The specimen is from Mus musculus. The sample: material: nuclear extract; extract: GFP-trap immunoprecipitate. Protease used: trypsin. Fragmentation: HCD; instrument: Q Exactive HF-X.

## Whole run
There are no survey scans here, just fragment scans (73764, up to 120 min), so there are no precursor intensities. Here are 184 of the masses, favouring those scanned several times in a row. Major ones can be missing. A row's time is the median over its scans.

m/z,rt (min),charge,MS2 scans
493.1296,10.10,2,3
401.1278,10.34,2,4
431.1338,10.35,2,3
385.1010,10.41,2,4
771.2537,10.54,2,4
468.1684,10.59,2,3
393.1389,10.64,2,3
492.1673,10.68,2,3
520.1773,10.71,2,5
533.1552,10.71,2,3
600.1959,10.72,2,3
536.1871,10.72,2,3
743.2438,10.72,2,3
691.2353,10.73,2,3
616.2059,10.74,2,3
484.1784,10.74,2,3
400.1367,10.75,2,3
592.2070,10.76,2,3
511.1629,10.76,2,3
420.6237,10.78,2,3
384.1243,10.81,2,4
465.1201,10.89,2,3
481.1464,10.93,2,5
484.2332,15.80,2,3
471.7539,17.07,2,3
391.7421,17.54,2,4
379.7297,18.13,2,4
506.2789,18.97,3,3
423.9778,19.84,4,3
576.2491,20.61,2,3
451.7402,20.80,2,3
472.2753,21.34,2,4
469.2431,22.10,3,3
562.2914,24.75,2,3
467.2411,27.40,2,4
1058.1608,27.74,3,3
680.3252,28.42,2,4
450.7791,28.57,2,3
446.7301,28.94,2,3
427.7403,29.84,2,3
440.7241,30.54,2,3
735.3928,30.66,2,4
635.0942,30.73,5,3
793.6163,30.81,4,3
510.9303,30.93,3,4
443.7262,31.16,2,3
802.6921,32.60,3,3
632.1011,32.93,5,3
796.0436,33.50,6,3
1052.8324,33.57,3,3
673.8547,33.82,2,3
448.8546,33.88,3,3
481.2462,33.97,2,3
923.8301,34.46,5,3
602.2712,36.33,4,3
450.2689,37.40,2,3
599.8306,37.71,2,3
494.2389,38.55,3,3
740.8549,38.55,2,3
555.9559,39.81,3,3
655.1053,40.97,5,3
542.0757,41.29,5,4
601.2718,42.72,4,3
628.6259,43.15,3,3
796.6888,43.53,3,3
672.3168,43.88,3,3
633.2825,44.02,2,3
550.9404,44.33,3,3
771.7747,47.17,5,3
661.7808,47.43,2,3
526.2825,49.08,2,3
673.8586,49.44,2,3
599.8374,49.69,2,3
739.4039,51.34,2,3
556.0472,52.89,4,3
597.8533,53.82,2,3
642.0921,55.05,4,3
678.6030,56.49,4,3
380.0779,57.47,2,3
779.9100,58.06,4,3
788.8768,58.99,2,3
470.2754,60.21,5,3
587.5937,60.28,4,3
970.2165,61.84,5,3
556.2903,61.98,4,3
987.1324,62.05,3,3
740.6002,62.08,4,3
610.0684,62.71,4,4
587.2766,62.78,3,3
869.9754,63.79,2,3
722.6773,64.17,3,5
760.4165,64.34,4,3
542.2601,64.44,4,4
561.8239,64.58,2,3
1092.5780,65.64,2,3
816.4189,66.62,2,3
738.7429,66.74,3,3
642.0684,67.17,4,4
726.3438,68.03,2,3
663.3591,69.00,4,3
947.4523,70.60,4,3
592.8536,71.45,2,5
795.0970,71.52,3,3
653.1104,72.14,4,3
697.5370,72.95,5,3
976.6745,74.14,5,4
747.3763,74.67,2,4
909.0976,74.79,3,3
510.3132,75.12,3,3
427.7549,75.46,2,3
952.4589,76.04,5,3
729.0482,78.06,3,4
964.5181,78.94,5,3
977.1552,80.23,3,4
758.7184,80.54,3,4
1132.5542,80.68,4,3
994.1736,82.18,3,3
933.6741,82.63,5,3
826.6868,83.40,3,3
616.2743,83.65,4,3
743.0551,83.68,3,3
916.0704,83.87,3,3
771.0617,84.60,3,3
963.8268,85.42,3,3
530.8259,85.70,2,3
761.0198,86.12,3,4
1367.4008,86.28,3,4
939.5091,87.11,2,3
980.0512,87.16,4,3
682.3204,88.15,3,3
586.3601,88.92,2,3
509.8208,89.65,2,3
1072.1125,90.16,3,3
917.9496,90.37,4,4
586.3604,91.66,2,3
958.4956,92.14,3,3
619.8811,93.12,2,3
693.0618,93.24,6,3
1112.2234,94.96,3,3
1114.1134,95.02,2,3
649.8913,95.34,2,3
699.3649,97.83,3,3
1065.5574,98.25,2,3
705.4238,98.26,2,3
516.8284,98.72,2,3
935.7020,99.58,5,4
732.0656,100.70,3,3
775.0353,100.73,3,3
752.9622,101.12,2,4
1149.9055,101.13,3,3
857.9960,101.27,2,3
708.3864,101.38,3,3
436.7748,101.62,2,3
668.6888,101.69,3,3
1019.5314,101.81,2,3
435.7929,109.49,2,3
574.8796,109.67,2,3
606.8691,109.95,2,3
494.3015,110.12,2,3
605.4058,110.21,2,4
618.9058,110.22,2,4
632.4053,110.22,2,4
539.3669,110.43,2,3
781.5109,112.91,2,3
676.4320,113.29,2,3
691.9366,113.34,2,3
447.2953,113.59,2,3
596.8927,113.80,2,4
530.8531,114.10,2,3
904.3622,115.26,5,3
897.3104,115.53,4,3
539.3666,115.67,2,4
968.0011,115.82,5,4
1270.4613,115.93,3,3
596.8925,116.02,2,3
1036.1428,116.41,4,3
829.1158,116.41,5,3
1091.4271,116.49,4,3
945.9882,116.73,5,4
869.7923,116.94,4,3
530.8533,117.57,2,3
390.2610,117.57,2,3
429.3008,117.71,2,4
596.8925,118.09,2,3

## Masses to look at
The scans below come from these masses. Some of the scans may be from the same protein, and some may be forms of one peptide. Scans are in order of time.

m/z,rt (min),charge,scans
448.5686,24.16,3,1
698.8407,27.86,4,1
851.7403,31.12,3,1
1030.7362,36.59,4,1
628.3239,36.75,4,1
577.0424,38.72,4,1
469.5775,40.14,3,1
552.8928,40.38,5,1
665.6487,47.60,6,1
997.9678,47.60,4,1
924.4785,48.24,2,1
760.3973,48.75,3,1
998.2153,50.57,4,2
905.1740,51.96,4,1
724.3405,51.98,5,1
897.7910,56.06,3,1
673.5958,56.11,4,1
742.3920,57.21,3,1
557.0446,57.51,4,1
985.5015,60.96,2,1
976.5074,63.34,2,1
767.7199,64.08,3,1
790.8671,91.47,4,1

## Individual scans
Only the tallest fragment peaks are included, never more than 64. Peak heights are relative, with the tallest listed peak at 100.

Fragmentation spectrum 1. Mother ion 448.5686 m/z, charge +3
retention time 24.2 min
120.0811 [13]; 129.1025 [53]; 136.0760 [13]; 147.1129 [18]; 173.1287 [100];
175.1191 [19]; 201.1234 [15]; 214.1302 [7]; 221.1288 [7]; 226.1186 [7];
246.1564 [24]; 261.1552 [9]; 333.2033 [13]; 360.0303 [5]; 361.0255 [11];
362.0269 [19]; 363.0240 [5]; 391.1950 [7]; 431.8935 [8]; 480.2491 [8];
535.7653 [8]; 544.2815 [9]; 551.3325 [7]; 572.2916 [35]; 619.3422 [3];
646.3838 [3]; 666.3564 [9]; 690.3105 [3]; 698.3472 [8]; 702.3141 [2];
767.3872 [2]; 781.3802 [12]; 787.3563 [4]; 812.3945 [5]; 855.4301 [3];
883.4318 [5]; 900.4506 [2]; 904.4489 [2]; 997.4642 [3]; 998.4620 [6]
Ion assignments: y1 +K 147.11, y2 +N 261.16, y6 690.31, y7 +P 787.36, y8 +I 900.45, y10(2+) +SR 572.29, b2 +SI 201.12, y1-H2O 129.10, a2 173.13
Matches:
#1 SISRIPEDNANK (confident)
From: Wings apart-like protein homolog (Wapl, Q65Z40)

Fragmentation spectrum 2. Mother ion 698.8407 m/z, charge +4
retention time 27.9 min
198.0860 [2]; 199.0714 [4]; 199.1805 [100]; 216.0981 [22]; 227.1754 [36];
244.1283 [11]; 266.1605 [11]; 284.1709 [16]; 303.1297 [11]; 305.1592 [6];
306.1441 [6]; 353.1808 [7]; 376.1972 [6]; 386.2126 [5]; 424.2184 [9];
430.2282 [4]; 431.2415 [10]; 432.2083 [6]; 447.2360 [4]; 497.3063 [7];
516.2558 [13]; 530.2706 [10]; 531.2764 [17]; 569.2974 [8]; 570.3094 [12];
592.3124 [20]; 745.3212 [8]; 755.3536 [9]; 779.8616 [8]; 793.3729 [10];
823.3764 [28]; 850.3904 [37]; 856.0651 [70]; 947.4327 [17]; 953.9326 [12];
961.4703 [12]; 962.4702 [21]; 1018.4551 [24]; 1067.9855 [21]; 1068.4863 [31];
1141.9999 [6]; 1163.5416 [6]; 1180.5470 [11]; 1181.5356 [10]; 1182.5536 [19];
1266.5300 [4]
Ion assignments: y2 +HK 284.17, y3 +F 431.24, y5(2+) +HH 353.18, y12(2+) 779.86, y13(2+) +S 823.38, y15(2+) +NF 953.93, y16(2+) +E 1018.46, y17(2+) +V 1067.99, y19(3+) +DK 793.37, y21(3+) +TS 856.07, b2 +LL 227.18, y2-H2O 266.16, y19-H2O(2+) 1180.55, a2 199.18, DK internal 244.13, SDKV internal 430.23, TSDK internal 432.21, y17(2+) M+1 1068.49
Matches:
#1 LLTSDKVENFSEEHEKNSHHFHK (probable)
From: Wings apart-like protein homolog (Wapl, Q65Z40)

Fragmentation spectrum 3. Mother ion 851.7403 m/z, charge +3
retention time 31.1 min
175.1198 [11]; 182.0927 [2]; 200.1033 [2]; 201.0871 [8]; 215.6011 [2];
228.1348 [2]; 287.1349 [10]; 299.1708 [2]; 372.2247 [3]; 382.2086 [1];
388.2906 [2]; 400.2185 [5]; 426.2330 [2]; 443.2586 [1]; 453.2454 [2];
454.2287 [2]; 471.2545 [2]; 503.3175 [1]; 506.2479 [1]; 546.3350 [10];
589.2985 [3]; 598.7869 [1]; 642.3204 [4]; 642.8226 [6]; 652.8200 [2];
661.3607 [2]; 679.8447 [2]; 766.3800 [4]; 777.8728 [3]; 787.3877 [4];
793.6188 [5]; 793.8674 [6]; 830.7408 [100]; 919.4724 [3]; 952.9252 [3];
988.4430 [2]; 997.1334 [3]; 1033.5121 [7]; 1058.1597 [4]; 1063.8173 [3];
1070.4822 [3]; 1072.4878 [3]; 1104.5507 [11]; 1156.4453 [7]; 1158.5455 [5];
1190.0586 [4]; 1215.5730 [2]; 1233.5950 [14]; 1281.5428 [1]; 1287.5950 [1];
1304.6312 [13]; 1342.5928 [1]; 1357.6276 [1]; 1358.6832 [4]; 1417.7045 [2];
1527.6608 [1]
Ion assignments: nothing assigned
Matches: unassigned
Some peaks fit a peptide that may have been co-isolated: TANLAEANASEEDKIK (2+), giving b3 287.13, y3 388.29, b4 400.22, b5 471.25, y4 503.32, y8 919.47, y9 1033.51, b11 1072.49, y10 1104.55, y11 1233.60, y12 1304.63

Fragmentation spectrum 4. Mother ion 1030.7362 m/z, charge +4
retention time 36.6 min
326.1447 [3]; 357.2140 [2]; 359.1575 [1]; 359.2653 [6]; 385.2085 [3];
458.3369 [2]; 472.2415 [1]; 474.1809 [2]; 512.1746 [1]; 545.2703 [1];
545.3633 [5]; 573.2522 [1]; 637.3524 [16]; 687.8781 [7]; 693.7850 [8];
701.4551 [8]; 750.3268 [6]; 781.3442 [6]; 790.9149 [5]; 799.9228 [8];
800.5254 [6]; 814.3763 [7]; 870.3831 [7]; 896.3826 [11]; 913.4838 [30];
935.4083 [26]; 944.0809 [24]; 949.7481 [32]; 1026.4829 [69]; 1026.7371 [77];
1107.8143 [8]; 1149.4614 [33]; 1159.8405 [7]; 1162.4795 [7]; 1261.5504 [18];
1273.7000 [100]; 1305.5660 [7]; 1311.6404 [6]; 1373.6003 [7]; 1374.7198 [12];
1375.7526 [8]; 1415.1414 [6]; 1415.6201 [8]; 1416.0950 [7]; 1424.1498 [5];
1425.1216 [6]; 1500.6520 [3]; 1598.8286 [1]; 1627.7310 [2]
Ion assignments: y3 +IVK 359.27, y4 +V 458.34, y5 +S 545.36, y7 +GV 701.46, y8 +V 800.53, y13 1273.70, y13(2+) 637.35, y14(2+) +T 687.88, y16 +SH 1598.83, y16(2+) 799.92, b4 385.21, b5 +S 472.24, b8 +GHD 781.34, b9 +D 896.38, b11 +HE 1162.48, b13(2+) +SH 693.79, b14(2+) +I 750.33, b15 +K 1627.73, b15(2+) 814.38, b23(2+) 1261.55, b24(3+) +S 870.38, b25(2+) +H 1373.60, b26(3+) +T 949.75, y16-H2O(2+) 790.91, b26-NH3(2+) 1415.62, a4 357.21, precursor-NH3(4+) 1026.48, SHT internal 326.14, PSSS internal 359.16, PSSSD internal 474.18, PSSSDV internal 573.25, precursor-NH3(4+) M+1 1026.74
Matches:
#1 AAIESGHDDHESHIKQNAHVDDDSHTPSSSDVGVSVIVK (probable)
From: Zinc finger protein 532 (Znf532, Q6NXK2)

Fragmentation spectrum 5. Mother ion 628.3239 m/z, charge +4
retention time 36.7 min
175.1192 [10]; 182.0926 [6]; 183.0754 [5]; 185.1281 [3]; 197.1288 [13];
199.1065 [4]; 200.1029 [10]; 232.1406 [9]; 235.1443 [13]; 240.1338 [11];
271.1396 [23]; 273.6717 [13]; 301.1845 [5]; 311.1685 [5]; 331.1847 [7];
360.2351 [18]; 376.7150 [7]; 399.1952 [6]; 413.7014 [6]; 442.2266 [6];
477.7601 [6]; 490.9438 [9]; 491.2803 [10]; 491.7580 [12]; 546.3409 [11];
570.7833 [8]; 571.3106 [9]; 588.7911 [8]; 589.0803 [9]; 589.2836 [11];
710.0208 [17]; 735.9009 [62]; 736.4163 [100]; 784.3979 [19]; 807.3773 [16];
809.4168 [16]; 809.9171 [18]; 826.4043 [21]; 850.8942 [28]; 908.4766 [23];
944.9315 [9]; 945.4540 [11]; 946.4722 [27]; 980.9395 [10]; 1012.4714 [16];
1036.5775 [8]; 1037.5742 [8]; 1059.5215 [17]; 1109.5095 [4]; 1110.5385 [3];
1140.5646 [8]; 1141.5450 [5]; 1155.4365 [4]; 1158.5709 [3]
Ion assignments: y3 +HDK 399.20, y3(2+) 200.10, y7 826.40, y7(2+) 413.70, y9 +DA 1012.47, y10 +K 1140.56, y10(2+) 570.78, b3 +AAQ 271.14, b9-NH3(2+) 442.23
Matches:
#1 AAQLAESKTDELIKDAPTTQHDK (possible)
From: Wings apart-like protein homolog (Wapl, Q65Z40), if the peptide is right

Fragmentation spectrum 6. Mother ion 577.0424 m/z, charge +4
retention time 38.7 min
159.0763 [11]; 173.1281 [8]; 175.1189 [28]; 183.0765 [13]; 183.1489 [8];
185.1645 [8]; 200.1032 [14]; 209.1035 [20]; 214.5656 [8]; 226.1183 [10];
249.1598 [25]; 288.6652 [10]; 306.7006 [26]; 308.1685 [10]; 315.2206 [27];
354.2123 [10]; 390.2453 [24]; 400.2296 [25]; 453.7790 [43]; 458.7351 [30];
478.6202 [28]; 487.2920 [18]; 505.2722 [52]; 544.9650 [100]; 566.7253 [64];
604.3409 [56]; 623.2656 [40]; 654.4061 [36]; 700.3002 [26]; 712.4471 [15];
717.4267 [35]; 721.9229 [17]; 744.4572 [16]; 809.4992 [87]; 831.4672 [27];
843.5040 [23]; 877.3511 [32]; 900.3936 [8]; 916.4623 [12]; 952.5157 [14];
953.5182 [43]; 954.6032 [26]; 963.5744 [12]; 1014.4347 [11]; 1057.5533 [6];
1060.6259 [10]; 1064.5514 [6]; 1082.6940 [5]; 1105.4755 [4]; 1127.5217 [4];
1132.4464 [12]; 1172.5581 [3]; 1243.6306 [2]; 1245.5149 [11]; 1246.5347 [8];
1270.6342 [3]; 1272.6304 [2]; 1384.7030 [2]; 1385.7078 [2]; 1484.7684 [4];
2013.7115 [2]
Ion assignments: y1 +R 175.12, y3 +PQ 400.23, y6 +IAK 712.45, y7 +P 809.50, y8(2+) +P 453.78, y9 +G 963.57, y10 +P 1060.63, y10(3+) 354.21, b9 1132.45, b9(2+) 566.73, b10 +L 1245.51, b10(2+) 623.27, b12(2+) +PG 700.30
Matches:
#1 HWNHPDSEELPGPPIAKPQR (probable)
From: Wings apart-like protein homolog (Wapl, Q65Z40)

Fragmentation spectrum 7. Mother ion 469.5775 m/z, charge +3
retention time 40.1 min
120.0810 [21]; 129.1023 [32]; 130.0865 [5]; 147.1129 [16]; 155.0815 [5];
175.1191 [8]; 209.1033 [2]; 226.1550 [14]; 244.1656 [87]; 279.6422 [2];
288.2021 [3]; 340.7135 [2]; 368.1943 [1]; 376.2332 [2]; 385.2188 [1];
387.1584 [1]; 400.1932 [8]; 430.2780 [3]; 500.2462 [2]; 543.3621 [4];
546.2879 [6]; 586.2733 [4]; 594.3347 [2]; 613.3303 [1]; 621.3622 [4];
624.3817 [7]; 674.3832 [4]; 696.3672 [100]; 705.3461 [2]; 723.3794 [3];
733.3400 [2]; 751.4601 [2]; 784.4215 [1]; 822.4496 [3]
Ion assignments: y1 +R 175.12, y2 +L 288.20, y4 +EE 546.29, y5 +K 674.38, b4 400.19, b5 +W 586.27, b6 +F 733.34, a6 705.35, immonium F 120.08
Matches:
#1 RAGDWFKEELR (confident)
From: Wings apart-like protein homolog (Wapl, Q65Z40)

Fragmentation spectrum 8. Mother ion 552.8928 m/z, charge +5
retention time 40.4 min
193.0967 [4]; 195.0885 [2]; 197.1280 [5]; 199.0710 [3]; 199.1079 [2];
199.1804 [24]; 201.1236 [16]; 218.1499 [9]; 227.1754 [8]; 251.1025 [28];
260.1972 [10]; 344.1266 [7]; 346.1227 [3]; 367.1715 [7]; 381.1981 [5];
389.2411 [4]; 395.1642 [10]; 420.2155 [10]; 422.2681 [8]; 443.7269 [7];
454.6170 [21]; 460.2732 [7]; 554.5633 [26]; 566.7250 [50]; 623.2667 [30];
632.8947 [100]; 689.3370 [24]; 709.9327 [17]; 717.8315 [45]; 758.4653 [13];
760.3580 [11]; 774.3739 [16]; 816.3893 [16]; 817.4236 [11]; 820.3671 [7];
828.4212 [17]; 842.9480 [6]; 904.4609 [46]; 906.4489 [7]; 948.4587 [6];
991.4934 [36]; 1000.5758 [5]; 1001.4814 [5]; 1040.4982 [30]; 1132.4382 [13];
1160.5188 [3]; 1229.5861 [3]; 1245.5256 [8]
Relative to scan 6, the neutral mass is about 455.29 Da heavier. Recurring here: that scan's b9, b9(2+), b10 and b10(2+).
Ion assignments: y6 758.47, y11(2+) 632.89, y11(3+) 422.27, y12(3+) +P 454.62, y13(2+) +G 709.93, b9 1132.44, b9(2+) 566.73, b10 +L 1245.53, b10(2+) 623.27, SEE internal 346.12
Matches:
#1 HWNHPDSEELPGPPIAKPQRVTVR (probable)
From: Wings apart-like protein homolog (Wapl, Q65Z40)

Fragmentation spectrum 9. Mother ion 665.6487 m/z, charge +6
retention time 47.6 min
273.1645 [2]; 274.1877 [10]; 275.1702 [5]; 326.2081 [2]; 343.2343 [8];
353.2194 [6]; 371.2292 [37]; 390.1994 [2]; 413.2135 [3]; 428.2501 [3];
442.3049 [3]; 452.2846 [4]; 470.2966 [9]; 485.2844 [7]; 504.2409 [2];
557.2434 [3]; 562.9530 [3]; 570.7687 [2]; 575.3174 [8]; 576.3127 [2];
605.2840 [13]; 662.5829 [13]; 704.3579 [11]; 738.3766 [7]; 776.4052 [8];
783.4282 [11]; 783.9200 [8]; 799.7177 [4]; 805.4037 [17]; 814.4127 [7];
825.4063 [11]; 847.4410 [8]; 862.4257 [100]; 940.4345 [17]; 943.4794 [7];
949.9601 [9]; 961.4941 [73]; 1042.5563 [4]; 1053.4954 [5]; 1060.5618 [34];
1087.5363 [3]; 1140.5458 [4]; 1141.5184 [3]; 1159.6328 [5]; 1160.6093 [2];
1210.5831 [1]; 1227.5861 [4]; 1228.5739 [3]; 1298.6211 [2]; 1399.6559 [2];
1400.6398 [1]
Ion assignments: y3 +GAK 275.17, y4 +D 390.20, y6 +GK 575.32, y7 +Y 738.38, y8 +S 825.41, y8(2+) 413.21, y9 +D 940.43, y11 +SL 1140.55, y12 +S 1227.59, y13 +A 1298.62, y14 +T 1399.66, y12-H2O(2+) 605.28
Matches:
#1 NIDSSEGVEKDGHNPTGNGLHNGFLTASSLDSYGKDGAK (probable)
From: Zinc finger protein 532 (Znf532, Q6NXK2)

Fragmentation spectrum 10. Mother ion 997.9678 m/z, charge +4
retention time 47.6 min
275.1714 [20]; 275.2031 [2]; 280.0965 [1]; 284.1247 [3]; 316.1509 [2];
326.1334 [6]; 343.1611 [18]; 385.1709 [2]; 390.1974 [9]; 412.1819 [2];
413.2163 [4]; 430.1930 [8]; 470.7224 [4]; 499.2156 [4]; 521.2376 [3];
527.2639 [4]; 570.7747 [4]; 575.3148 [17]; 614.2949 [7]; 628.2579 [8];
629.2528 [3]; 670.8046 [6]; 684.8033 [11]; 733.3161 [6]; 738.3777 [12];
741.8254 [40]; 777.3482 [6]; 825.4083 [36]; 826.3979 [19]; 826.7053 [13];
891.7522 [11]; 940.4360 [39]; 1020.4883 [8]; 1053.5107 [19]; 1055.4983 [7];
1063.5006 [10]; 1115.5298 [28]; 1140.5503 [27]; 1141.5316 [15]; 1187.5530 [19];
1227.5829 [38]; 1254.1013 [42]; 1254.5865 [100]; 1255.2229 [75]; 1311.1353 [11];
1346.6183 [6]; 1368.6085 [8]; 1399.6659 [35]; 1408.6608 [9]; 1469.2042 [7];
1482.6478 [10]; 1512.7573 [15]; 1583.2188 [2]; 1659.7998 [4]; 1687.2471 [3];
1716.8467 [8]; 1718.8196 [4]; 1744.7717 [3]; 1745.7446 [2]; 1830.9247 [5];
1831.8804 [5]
The same neutral mass as scan 9, at another charge and at about the same time. Recurring here: that scan's y4, y6, y7, y8, y9, y11, y12 and y14.
Ion assignments: y3 +GAK 275.17, y4 +D 390.20, y6 +GK 575.31, y7 +Y 738.38, y8 +S 825.41, y9 +D 940.44, y9(2+) 470.72, y10 +L 1053.51, y10(2+) 527.26, y11 +S 1140.55, y11(2+) 570.77, y12 +S 1227.58, y12(2+) 614.29, y14 +TA 1399.67, y15 +L 1512.76, y17 +GF 1716.85, y25(2+) 1254.10, y26(2+) +N 1311.14, y37(3+) 1254.59, b3 +NID 343.16, b4 +S 430.19, b13 1368.61, b13(2+) 684.80, b14 +N 1482.65, b14(2+) 741.83, b23(3+) 777.35, b31(3+) 1055.50, b3-NH3 326.13, b4-H2O 412.18, b5-H2O 499.22, b6-H2O 628.26, b14-NH3(2+) 733.32, IDS internal 316.15
Matches:
#1 NIDSSEGVEKDGHNPTGNGLHNGFLTASSLDSYGKDGAK (probable)
From: Zinc finger protein 532 (Znf532, Q6NXK2)

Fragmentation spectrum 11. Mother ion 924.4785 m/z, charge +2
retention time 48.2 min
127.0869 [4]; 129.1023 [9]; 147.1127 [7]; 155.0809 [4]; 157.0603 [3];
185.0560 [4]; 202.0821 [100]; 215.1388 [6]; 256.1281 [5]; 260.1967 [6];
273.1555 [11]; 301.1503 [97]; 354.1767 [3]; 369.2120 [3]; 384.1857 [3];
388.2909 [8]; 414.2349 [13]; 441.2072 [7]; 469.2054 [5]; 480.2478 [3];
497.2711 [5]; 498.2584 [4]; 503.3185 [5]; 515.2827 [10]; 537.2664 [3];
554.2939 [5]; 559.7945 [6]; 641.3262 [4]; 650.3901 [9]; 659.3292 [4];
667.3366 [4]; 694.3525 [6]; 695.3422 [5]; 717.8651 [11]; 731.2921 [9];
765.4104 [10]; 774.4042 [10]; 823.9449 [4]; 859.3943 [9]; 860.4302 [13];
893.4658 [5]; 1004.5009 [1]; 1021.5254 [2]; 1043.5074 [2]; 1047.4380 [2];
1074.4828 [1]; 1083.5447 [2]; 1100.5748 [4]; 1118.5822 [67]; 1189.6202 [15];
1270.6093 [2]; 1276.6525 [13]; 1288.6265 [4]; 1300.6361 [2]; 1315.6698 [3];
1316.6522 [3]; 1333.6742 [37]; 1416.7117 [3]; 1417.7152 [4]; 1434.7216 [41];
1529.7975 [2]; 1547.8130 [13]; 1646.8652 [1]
Ion assignments: y1 +K 147.11, y2 +L 260.20, y3 +K 388.29, y4 +D 503.32, y5 +F 650.39, y6 +D 765.41, y7 +Q 893.47, y8 +Q 1021.53, y9 +P 1118.58, y9(2+) 559.79, y10 +A 1189.62, y11 +S 1276.65, y12 +G 1333.67, y12(2+) 667.34, y13 +T 1434.72, y13(2+) 717.87, y14 +L 1547.81, y14(2+) 774.40, y15 +V 1646.87, y15(2+) 823.94, b2 +SN 202.08, b3 +V 301.15, b4 +L 414.23, b5 +T 515.28, b7 +GS 659.33, b11 1083.54, y1-H2O 129.10, y8-NH3 1004.50, y9-H2O 1100.57, y12-H2O 1315.67, y12-NH3 1316.65, y13-H2O 1416.71, y14-H2O 1529.80, b2-NH3 185.06, b5-H2O 497.27, b5-NH3 498.26, b6-H2O 554.29, b7-H2O 641.33, a3 273.16, LT internal 215.14, SAP internal 256.13, PQQ internal 354.18, SAPQ internal 384.19, PQQD internal 469.21, y13-H2O M+1 1417.72
Matches:
#1 SNVLTGSAPQQDFDKLK (confident)
From: Zinc finger protein 532 (Znf532, Q6NXK2)

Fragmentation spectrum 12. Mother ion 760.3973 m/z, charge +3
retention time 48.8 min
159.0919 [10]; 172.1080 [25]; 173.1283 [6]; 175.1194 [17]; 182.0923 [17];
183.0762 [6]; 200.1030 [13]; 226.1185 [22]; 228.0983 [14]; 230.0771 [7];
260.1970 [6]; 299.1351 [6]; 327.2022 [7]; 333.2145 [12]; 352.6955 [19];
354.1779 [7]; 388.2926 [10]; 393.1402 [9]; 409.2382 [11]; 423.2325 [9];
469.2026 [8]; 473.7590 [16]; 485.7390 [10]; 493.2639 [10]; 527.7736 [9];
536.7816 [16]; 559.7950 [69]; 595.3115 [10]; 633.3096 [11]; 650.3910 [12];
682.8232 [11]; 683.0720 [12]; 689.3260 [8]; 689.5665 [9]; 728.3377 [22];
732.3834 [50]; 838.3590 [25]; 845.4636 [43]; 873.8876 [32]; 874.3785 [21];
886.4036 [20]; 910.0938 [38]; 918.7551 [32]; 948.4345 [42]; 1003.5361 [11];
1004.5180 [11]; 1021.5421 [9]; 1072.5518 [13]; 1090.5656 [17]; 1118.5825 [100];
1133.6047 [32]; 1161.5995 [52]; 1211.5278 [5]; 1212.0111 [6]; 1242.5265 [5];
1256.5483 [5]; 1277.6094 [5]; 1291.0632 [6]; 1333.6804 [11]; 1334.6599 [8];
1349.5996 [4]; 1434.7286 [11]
Against scan 11, this peptide measures about 431.23 Da heavier. Shared peaks include scan 11's y2, y3, y5, y8, y9, y9(2+), y12 and y13. Moved by the same mass: that scan's b2 to 633.31 (b6 here), b3 to 732.38 (b7 here), b4 to 845.46 (b8 here), b7 to 1090.57 (b11 here).
Ion assignments: y2 +LK 260.20, y3 +K 388.29, y5 +FD 650.39, y8 +QQD 1021.54, y9 +P 1118.58, y9(2+) 559.80, y10(2+) +A 595.31, y12 +GS 1333.68, y13 +T 1434.73, b6 633.31, b7 +V 732.38, b8 +L 845.46, b8(2+) 423.23, b9(2+) +T 473.76, b10 +G 1003.54, b11 +S 1090.57, b12 +A 1161.60, y8-NH3 1004.52, b10-H2O(2+) 493.26, b11-H2O 1072.55, b11-H2O(2+) 536.78, a12 1133.60, PQ internal 226.12, NVL internal 327.20, PQQ internal 354.18, PQQD internal 469.20
Matches:
#1 AGFRSNVLTGSAPQQDFDKLK (confident)
From: Zinc finger protein 532 (Znf532, Q6NXK2)

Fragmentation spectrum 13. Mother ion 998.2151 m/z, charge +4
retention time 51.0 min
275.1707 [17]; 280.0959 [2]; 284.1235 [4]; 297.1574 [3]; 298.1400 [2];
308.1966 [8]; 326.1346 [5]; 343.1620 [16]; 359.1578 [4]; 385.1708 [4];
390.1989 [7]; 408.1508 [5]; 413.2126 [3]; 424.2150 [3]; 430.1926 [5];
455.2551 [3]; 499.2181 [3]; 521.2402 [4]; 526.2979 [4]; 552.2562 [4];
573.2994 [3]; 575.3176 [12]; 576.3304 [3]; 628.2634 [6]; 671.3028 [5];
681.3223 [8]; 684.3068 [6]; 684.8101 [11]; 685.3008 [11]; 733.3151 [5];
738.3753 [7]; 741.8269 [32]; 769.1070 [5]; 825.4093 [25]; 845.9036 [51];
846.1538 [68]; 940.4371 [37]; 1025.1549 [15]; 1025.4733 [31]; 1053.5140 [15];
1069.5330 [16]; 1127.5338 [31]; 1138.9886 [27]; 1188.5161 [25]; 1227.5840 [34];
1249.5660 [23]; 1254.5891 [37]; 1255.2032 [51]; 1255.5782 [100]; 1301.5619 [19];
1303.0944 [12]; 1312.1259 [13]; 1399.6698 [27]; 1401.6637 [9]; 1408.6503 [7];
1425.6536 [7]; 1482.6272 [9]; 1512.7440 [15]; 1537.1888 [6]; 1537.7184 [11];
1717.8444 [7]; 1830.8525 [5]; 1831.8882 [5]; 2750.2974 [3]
Against scan 9, the neutral mass is about 0.98 Da heavier. Shared peaks include scan 9's y4, y6, y7, y8, y8(2+), y9, y12 and y14.
Ion assignments: y3 +GAK 275.17, y4 +D 390.20, y6 +GK 575.32, y7 +Y 738.38, y8 +S 825.41, y8(2+) 413.21, y9 +D 940.44, y10 +L 1053.51, y12 +SS 1227.58, y14 +TA 1399.67, y15 +L 1512.74, y18 +NGF 1830.85, y21(2+) +GLH 1069.53, y25(2+) 1254.59, y28(2+) +GHN 1408.65, b3 +NID 343.16, b4 +S 430.19, b13(2+) 684.81, b14 +N 1482.63, b14(2+) 741.83, b28(2+) 1425.65, y26-NH3(2+) 1303.09, b3-NH3 326.13, b5-H2O 499.22, b6-H2O 628.26, b10-H2O(2+) 521.24, b14-NH3(2+) 733.32
Matches:
#1 NIDSSEGVEKDGHNPTGN(+0.98)GLHNGFLTASSLDSYGKDGAK (possible)
#2 NIDSSEGVEKDGHNPTGNGLHN(+0.98)GFLTASSLDSYGKDGAK (unlikely)
From: Zinc finger protein 532 (Znf532, Q6NXK2)

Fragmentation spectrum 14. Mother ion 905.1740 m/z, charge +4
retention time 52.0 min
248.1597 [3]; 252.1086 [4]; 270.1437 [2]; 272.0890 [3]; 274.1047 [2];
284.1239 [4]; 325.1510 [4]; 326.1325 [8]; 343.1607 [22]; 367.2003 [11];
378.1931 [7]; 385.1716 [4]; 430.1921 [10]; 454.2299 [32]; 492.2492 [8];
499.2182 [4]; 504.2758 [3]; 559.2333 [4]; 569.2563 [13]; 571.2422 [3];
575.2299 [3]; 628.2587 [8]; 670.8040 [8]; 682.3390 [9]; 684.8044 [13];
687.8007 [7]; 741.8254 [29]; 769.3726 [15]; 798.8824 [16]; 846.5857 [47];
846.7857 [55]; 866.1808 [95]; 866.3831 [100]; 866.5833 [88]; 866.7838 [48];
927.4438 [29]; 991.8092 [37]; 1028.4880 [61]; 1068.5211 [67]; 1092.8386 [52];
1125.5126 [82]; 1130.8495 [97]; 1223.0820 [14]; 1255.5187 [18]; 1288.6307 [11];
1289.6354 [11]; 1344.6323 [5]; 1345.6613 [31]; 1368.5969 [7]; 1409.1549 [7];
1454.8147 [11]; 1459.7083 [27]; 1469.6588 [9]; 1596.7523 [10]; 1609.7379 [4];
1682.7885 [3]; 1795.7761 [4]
Relative to scan 10, the neutral mass is about 371.18 Da lighter. Shared peaks include that scan's b3, b4, b13, b13(2+) and b14(2+). Moved by the same mass: scan 10's y7 to 367.20 (y3 here), y8 to 454.23 (y4 here), y9 to 569.26 (y5 here), y10 to 682.34 (y6 here), y11 to 769.37 (y7 here).
Ion assignments: y3 +YGK 367.20, y4 +S 454.23, y5 +D 569.26, y6 +L 682.34, y7 +S 769.37, y9 +AS 927.44, y10 +T 1028.49, y12 +FL 1288.63, y13 +G 1345.66, y14 +N 1459.71, y15 +H 1596.75, y15(2+) 798.88, y21(2+) 1068.52, y33(3+) 1130.85, b3 +NID 343.16, b4 +S 430.19, b13 1368.60, b13(2+) 684.80, b14(2+) +N 741.83, b3-H2O 325.15, b3-NH3 326.13, b5-H2O 499.22, b6-H2O 628.26, HN internal 252.11, SEG internal 274.10, y12 M+1 1289.64
Matches:
#1 NIDSSEGVEKDGHNPTGNGLHNGFLTASSLDSYGK (probable)
From: Zinc finger protein 532 (Znf532, Q6NXK2)

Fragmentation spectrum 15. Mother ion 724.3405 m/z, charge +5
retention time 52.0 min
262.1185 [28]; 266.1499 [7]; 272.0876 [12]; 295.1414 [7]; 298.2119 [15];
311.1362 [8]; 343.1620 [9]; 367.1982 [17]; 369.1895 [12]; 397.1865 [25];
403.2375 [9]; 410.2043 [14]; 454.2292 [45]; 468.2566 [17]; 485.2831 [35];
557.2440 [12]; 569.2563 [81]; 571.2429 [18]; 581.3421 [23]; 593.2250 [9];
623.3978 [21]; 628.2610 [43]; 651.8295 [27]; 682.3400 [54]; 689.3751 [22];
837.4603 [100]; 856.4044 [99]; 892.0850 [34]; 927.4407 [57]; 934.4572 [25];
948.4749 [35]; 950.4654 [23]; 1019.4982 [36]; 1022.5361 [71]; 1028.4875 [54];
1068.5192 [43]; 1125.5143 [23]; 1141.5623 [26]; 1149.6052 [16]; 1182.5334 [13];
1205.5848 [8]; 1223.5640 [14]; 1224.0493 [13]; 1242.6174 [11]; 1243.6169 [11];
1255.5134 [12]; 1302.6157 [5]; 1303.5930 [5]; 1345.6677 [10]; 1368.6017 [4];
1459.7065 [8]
The same neutral mass as scan 14, in a different charge state and at about the same time. The peaks in common include scan 14's y4, y5, y6, y9, y10, y13, y14 and y21(2+).
Ion assignments: y3 +YGK 367.20, y4 +S 454.23, y5 +D 569.26, y6 +L 682.34, y8 +SS 856.40, y9 +A 927.44, y10 +T 1028.49, y11 +L 1141.56, y13 +GF 1345.67, y14 +N 1459.71, y21(2+) 1068.52, b3 +NID 343.16, b13 1368.60, b6-H2O 628.26
Matches:
#1 NIDSSEGVEKDGHNPTGNGLHNGFLTASSLDSYGK (probable)
From: Zinc finger protein 532 (Znf532, Q6NXK2)

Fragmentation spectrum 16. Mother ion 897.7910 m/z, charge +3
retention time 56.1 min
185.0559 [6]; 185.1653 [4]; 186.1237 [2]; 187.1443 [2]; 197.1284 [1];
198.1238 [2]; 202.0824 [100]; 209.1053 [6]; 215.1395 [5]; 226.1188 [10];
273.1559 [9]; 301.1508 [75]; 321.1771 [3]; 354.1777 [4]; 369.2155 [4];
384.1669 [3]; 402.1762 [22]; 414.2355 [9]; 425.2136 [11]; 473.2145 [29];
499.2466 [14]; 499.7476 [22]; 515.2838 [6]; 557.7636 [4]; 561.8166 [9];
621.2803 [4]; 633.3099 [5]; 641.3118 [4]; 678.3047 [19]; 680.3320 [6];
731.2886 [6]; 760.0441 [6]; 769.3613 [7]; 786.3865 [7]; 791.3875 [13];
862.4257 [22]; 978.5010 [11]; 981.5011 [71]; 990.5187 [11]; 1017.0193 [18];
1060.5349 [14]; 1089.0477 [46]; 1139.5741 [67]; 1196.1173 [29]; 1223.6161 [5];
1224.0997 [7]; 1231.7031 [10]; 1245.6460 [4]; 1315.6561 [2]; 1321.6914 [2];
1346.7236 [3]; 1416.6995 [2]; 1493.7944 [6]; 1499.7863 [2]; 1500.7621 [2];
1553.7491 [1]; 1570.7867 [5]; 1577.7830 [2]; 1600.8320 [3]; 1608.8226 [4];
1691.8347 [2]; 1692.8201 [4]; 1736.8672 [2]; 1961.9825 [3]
Compared with scan 11, the neutral mass is about 843.41 Da heavier. Recurring here: that scan's b2, b3, b4 and b5. Shifted by that mass: that scan's y1 to 990.52 (y10 here), y3 to 1231.70 (y12 here), y4 to 1346.72 (y13 here), y5 to 1493.79 (y14 here), y6 to 1608.82 (y15 here).
Ion assignments: y3 +SSK 321.18, y6 +GEN 621.28, y7 +G 678.30, y8 +L 791.39, y9 +A 862.43, y10 +K 990.52, y12 +KL 1231.70, y13 +D 1346.72, y14 +F 1493.79, y15 +D 1608.82, y16 +Q 1736.87, y18 +PQ 1961.98, y18(2+) 981.50, y19(2+) +A 1017.02, y20(2+) +S 1060.53, y21(2+) +G 1089.05, y22(2+) +T 1139.57, y23(2+) +L 1196.12, y24(2+) +V 1245.65, b2 +SN 202.08, b3 +V 301.15, b4 +L 414.24, b5 +T 515.28, y4-H2O(2+) 209.11, b2-NH3 185.06, a3 273.16, LT-CO internal 187.14, LT-H2O internal 197.13, PQ-CO internal 198.12, LT internal 215.14, PQ internal 226.12, PQQ internal 354.18, APQQ internal 425.21
Matches:
#1 SNVLTGSAPQQDFDKLKALGGENSSK (confident)
From: Zinc finger protein 532 (Znf532, Q6NXK2)

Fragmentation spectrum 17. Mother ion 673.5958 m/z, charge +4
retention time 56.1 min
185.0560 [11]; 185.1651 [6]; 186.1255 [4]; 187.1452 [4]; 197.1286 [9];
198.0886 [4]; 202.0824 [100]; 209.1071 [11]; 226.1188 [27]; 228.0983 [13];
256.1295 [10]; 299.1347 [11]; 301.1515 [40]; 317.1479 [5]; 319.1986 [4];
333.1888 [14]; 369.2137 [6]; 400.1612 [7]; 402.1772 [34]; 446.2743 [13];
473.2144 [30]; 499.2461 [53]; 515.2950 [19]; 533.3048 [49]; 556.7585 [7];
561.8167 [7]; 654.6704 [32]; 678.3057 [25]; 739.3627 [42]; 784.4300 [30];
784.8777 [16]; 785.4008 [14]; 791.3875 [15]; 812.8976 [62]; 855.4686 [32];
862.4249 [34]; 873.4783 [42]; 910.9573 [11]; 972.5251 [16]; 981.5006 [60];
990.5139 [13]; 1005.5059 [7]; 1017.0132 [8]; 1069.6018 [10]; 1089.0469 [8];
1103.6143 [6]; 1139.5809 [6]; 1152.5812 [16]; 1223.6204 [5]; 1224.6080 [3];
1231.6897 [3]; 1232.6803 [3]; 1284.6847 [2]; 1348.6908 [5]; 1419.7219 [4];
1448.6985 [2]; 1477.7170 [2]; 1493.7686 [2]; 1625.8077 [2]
Same neutral mass as scan 16, at another charge and at about the same time. The peaks in common include that scan's y8, y9, y10, y12, y18(2+), y19(2+), y21(2+) and y22(2+).
Ion assignments: y7 678.31, y8 +L 791.39, y9 +A 862.42, y10 +K 990.51, y11 +L 1103.61, y12 +K 1231.69, y18(2+) 981.50, y18(3+) 654.67, y19(2+) +A 1017.01, y21(2+) +GS 1089.05, y22(2+) +T 1139.58, b2 +SN 202.08, b3 +V 301.15, y4-H2O(2+) 209.11, y10-H2O 972.53, b2-NH3 185.06, SAP internal 256.13, TGSA internal 317.15
Matches:
#1 SNVLTGSAPQQDFDKLKALGGENSSK (confident)
From: Zinc finger protein 532 (Znf532, Q6NXK2)

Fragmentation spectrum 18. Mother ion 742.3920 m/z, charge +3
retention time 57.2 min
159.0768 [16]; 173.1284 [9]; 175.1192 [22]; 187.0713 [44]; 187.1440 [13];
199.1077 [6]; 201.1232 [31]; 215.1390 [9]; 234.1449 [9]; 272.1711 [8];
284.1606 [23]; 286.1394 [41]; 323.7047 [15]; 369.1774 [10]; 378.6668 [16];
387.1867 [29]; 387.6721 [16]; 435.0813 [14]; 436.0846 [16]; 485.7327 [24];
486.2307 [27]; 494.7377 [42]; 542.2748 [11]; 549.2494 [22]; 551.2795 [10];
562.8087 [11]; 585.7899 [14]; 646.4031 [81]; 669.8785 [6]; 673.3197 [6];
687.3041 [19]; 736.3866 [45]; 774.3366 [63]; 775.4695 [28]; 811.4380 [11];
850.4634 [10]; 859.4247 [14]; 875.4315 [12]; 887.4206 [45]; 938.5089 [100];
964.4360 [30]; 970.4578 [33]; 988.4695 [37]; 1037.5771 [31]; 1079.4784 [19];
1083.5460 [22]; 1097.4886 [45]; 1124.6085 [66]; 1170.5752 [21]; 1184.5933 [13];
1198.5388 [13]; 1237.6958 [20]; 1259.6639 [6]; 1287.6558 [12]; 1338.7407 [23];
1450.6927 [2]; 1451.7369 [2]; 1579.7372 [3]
Ion assignments: y1 +R 175.12, y5 646.40, y5(2+) 323.70, y7 +YE 938.51, y8 +V 1037.58, y9 +S 1124.61, y9(2+) 562.81, y10 +L 1237.70, y11 +T 1338.74, y11(2+) 669.88, b4 486.23, b6 +SN 687.30, b7 +S 774.34, b7(2+) 387.67, b8 +I 887.42, b9 +T 988.47, b9(2+) 494.74, b10(2+) +L 551.28, b12 +SV 1287.66, b7-H2O(2+) 378.67, b9-H2O 970.46, b9-H2O(2+) 485.73, b10-H2O 1083.55, b10-H2O(2+) 542.27, b11-H2O 1170.58, b11-H2O(2+) 585.79, a8 859.42, a12 1259.66, precursor-H2O(3+) 736.39, SI-CO internal 173.13, IT-CO internal 187.14, SI internal 201.12, IT internal 215.14
Matches:
#1 REAESNSITLSVYEPFKVR (confident)
From: Zinc finger protein 532 (Znf532, Q6NXK2)

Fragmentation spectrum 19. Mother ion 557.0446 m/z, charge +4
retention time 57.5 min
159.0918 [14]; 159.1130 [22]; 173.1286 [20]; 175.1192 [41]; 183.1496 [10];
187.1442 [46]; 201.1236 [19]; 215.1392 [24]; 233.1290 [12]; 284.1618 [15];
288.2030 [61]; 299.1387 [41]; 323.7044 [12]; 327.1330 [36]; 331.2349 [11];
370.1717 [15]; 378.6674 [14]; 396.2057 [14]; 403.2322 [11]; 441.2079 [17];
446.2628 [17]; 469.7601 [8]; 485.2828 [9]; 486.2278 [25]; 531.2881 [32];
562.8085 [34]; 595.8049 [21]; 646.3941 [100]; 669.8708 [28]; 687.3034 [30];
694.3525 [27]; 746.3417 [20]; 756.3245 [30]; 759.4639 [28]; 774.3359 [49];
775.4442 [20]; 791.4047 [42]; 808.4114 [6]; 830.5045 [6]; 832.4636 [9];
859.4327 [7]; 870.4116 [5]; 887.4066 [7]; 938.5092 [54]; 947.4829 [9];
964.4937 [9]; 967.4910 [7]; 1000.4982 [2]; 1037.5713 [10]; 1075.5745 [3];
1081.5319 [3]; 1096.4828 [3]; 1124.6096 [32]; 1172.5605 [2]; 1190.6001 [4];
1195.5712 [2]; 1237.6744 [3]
Same neutral mass as scan 18, in a different charge state and at about the same time. Recurring here: that scan's y5, y5(2+), y7, y8, y9, y9(2+), y10 and y11(2+).
Ion assignments: y1 +R 175.12, y5 646.39, y5(2+) 323.70, y6 +E 775.44, y7 +Y 938.51, y7(2+) 469.76, y8 +V 1037.57, y9 +S 1124.61, y9(2+) 562.81, y10 +L 1237.67, y11(2+) +T 669.87, b4 486.23, b6 +SN 687.30, b7 +S 774.34, b8 +I 887.41, b7-H2O 756.32, b7-H2O(2+) 378.67, b17-H2O(2+) 967.49, a7 746.34, SI-CO internal 173.13, IT-CO internal 187.14, SI internal 201.12, IT internal 215.14
Matches:
#1 REAESNSITLSVYEPFKVR (confident)
From: Zinc finger protein 532 (Znf532, Q6NXK2)

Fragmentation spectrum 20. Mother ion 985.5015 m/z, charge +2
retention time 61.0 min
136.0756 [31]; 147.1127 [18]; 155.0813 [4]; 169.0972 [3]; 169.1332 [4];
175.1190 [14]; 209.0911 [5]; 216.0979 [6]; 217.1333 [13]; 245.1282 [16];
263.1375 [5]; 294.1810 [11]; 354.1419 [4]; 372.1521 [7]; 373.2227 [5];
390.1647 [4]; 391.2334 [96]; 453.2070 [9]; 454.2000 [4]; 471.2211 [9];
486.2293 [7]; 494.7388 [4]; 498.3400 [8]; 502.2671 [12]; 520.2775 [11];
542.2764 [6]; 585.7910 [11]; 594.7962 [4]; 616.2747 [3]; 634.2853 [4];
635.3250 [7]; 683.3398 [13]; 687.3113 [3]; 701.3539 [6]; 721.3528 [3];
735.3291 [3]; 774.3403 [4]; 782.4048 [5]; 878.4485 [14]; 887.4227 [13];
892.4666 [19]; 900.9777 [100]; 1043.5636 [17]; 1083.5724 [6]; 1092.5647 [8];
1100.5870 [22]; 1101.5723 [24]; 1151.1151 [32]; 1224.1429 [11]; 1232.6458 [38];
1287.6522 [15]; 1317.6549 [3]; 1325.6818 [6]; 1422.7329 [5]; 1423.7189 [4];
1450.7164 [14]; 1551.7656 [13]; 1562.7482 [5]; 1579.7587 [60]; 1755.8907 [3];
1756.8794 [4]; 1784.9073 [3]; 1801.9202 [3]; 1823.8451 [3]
Compared with scan 19, the neutral mass is about 255.16 Da lighter. The peaks in common include that scan's b4, b6, b7 and b8. Shifted by that mass: scan 19's y5 to 391.23 (y3 here), y6 to 520.28 (y4 here), y7 to 683.34 (y5 here), y8 to 782.40 (y6 here).
Ion assignments: y1 +K 147.11, y2 +F 294.18, y3 +P 391.23, y4 +E 520.28, y5 +Y 683.34, y6 +V 782.40, y9 +TLS 1083.57, b4 486.23, b6 +SN 687.31, b7 +S 774.34, b8 +I 887.42, b9(2+) +T 494.74, b11(2+) +LS 594.80, b12 +V 1287.65, b13 +Y 1450.72, b14 +E 1579.76, y3-H2O 373.22, y4-H2O 502.27, b10-H2O(2+) 542.28, b11-H2O(2+) 585.79, b12-H2O(2+) 635.33, a14 1551.77, PF-CO internal 217.13, PF internal 245.13, VY internal 263.14, YEP-H2O internal 372.15, YEP internal 390.16, immonium Y 136.08
Matches:
#1 REAESNSITLSVYEPFK (confident)
From: Zinc finger protein 532 (Znf532, Q6NXK2)

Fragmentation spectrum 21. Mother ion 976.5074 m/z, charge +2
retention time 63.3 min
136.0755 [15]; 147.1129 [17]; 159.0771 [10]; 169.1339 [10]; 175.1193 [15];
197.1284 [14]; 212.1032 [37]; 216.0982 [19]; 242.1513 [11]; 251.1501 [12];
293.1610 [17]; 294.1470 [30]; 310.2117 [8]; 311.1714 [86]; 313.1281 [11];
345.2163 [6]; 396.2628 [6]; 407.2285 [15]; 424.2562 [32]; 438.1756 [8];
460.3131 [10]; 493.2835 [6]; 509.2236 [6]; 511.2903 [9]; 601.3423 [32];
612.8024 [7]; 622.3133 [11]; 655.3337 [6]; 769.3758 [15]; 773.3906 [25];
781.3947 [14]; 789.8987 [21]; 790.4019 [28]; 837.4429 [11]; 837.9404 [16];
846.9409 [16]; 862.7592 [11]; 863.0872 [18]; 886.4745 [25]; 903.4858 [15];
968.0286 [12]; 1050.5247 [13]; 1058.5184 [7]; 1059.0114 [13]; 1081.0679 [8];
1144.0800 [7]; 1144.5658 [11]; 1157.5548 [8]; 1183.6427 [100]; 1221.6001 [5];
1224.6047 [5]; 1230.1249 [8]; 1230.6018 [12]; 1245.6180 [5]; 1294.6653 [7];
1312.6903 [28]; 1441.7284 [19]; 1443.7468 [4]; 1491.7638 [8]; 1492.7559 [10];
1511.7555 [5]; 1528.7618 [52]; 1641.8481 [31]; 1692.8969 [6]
Ion assignments: y1 +R 175.12, y5 601.34, y7 +GD 773.39, y8 +L 886.47, y11 +PTV 1183.64, y12 +E 1312.69, y13 +E 1441.73, y14 +S 1528.76, y15 +L 1641.85, b2 +NP 212.10, b3 +V 311.17, b4 +L 424.26, b5 +S 511.29, b7 +EE 769.38, y12-H2O 1294.67, b3-H2O 293.16, b3-NH3 294.15, b4-NH3 407.23, a4 396.26, PV-CO internal 169.13, PV internal 197.13, QL internal 242.15, PVL internal 310.21, PVLSEE internal 655.33
Matches:
#1 NPVLSEEPTVLGDGQQLR (confident)
From: Spindle and centriole-associated protein 1 (Spice1, Q8C804)

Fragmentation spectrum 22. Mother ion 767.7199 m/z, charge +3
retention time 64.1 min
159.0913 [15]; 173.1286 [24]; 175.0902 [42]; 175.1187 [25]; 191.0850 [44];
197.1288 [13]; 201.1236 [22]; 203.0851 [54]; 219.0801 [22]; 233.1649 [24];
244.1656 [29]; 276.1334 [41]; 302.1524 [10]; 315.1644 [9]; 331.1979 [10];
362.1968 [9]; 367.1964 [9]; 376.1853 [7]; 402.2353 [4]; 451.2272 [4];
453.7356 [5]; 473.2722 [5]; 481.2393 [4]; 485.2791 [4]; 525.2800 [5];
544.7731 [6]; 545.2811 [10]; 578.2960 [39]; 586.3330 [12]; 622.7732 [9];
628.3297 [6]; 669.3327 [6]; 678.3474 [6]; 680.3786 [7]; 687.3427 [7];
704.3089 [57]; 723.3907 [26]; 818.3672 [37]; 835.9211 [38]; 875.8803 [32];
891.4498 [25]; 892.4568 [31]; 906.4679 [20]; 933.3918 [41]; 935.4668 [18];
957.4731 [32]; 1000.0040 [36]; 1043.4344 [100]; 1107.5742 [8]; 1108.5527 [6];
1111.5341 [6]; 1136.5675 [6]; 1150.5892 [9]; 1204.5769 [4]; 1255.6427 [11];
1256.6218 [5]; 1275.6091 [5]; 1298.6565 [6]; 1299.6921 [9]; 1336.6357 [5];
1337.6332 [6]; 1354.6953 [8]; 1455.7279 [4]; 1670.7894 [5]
Ion assignments: y2 +PK 244.17, y3 +S 331.20, y4 +A 402.24, y5 +A 473.27, y9 935.47, y11 +KS 1150.59, y13 +GF 1354.70, y16(2+) +STQ 835.92, y17(2+) +I 892.46, y19(2+) +SQ 1000.00, b2 +AM 203.09, b3 +V 302.15, y13-NH3(2+) 669.33, a2 175.09, VSQ internal 315.16
Matches:
#1 AMVSQISTQGFKSPFSMAASPK with an M+1 precursor (confident)
From: Ubinuclein-2 (Ubn2, Q80WC1)

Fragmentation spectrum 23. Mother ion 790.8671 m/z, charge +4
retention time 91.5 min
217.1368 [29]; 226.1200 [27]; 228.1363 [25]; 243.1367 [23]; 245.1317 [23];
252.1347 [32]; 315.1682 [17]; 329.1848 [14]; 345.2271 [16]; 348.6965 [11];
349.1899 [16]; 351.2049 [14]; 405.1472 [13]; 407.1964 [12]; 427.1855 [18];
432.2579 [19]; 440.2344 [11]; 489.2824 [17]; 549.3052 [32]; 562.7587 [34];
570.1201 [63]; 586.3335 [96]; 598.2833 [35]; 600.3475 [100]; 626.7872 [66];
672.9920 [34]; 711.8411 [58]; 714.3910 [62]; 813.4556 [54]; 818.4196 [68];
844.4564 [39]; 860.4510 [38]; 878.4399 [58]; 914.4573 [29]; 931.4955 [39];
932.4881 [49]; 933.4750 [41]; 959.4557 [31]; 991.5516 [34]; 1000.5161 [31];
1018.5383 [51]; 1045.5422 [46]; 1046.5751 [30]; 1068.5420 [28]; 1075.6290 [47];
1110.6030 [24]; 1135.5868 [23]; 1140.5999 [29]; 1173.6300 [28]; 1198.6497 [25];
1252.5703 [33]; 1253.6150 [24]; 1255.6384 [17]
Ion assignments: nothing assigned
Matches: none found

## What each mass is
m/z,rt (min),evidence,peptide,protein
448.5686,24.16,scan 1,SISRIPEDNANK,Wapl
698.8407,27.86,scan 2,LLTSDKVENFSEEHEKNSHHFHK,Wapl
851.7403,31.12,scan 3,unlabelled,-
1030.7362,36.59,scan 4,AAIESGHDDHESHIKQNAHVDDDSHTPSSSDVGVSVIVK,Znf532
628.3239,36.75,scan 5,AAQLAESKTDELIKDAPTTQHDK (uncertain),"Wapl, if the peptide is right"
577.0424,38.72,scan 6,HWNHPDSEELPGPPIAKPQR,Wapl
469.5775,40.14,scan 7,RAGDWFKEELR,Wapl
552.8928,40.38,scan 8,HWNHPDSEELPGPPIAKPQRVTVR,Wapl
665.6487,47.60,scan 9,NIDSSEGVEKDGHNPTGNGLHNGFLTASSLDSYGKDGAK,Znf532
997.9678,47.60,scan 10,NIDSSEGVEKDGHNPTGNGLHNGFLTASSLDSYGKDGAK,Znf532
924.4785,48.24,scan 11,SNVLTGSAPQQDFDKLK,Znf532
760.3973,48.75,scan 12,AGFRSNVLTGSAPQQDFDKLK,Znf532
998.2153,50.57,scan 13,NIDSSEGVEKDGHNPTGN(+0.98)GLHNGFLTASSLDSYGKDGAK (site uncertain),Znf532
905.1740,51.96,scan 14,NIDSSEGVEKDGHNPTGNGLHNGFLTASSLDSYGK,Znf532
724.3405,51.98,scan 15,NIDSSEGVEKDGHNPTGNGLHNGFLTASSLDSYGK,Znf532
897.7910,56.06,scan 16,SNVLTGSAPQQDFDKLKALGGENSSK,Znf532
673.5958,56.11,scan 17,SNVLTGSAPQQDFDKLKALGGENSSK,Znf532
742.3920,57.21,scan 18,REAESNSITLSVYEPFKVR,Znf532
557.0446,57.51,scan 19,REAESNSITLSVYEPFKVR,Znf532
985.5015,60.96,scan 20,REAESNSITLSVYEPFK,Znf532
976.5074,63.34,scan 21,NPVLSEEPTVLGDGQQLR,Spice1
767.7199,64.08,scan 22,AMVSQISTQGFKSPFSMAASPK with an M+1 precursor,Ubn2
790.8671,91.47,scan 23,unlabelled,-

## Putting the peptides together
- Scans 1, 2, 6, 7 and 8: 5 peptides of Wings apart-like protein homolog (Wapl, Q65Z40). These scans cover residues 146-157, 163-185, 568-591 and 815-825 of its 1200 residues. Scan 5 may belong here too.
- Scans 4, 9, 10, 11, 12, 13, 14, 15, 16, 17, 18, 19 and 20: 8 peptides of Zinc finger protein 532 (Znf532, Q6NXK2). These scans cover residues 28-66, 70-108, 157-186 and 202-220 of its 1036 residues.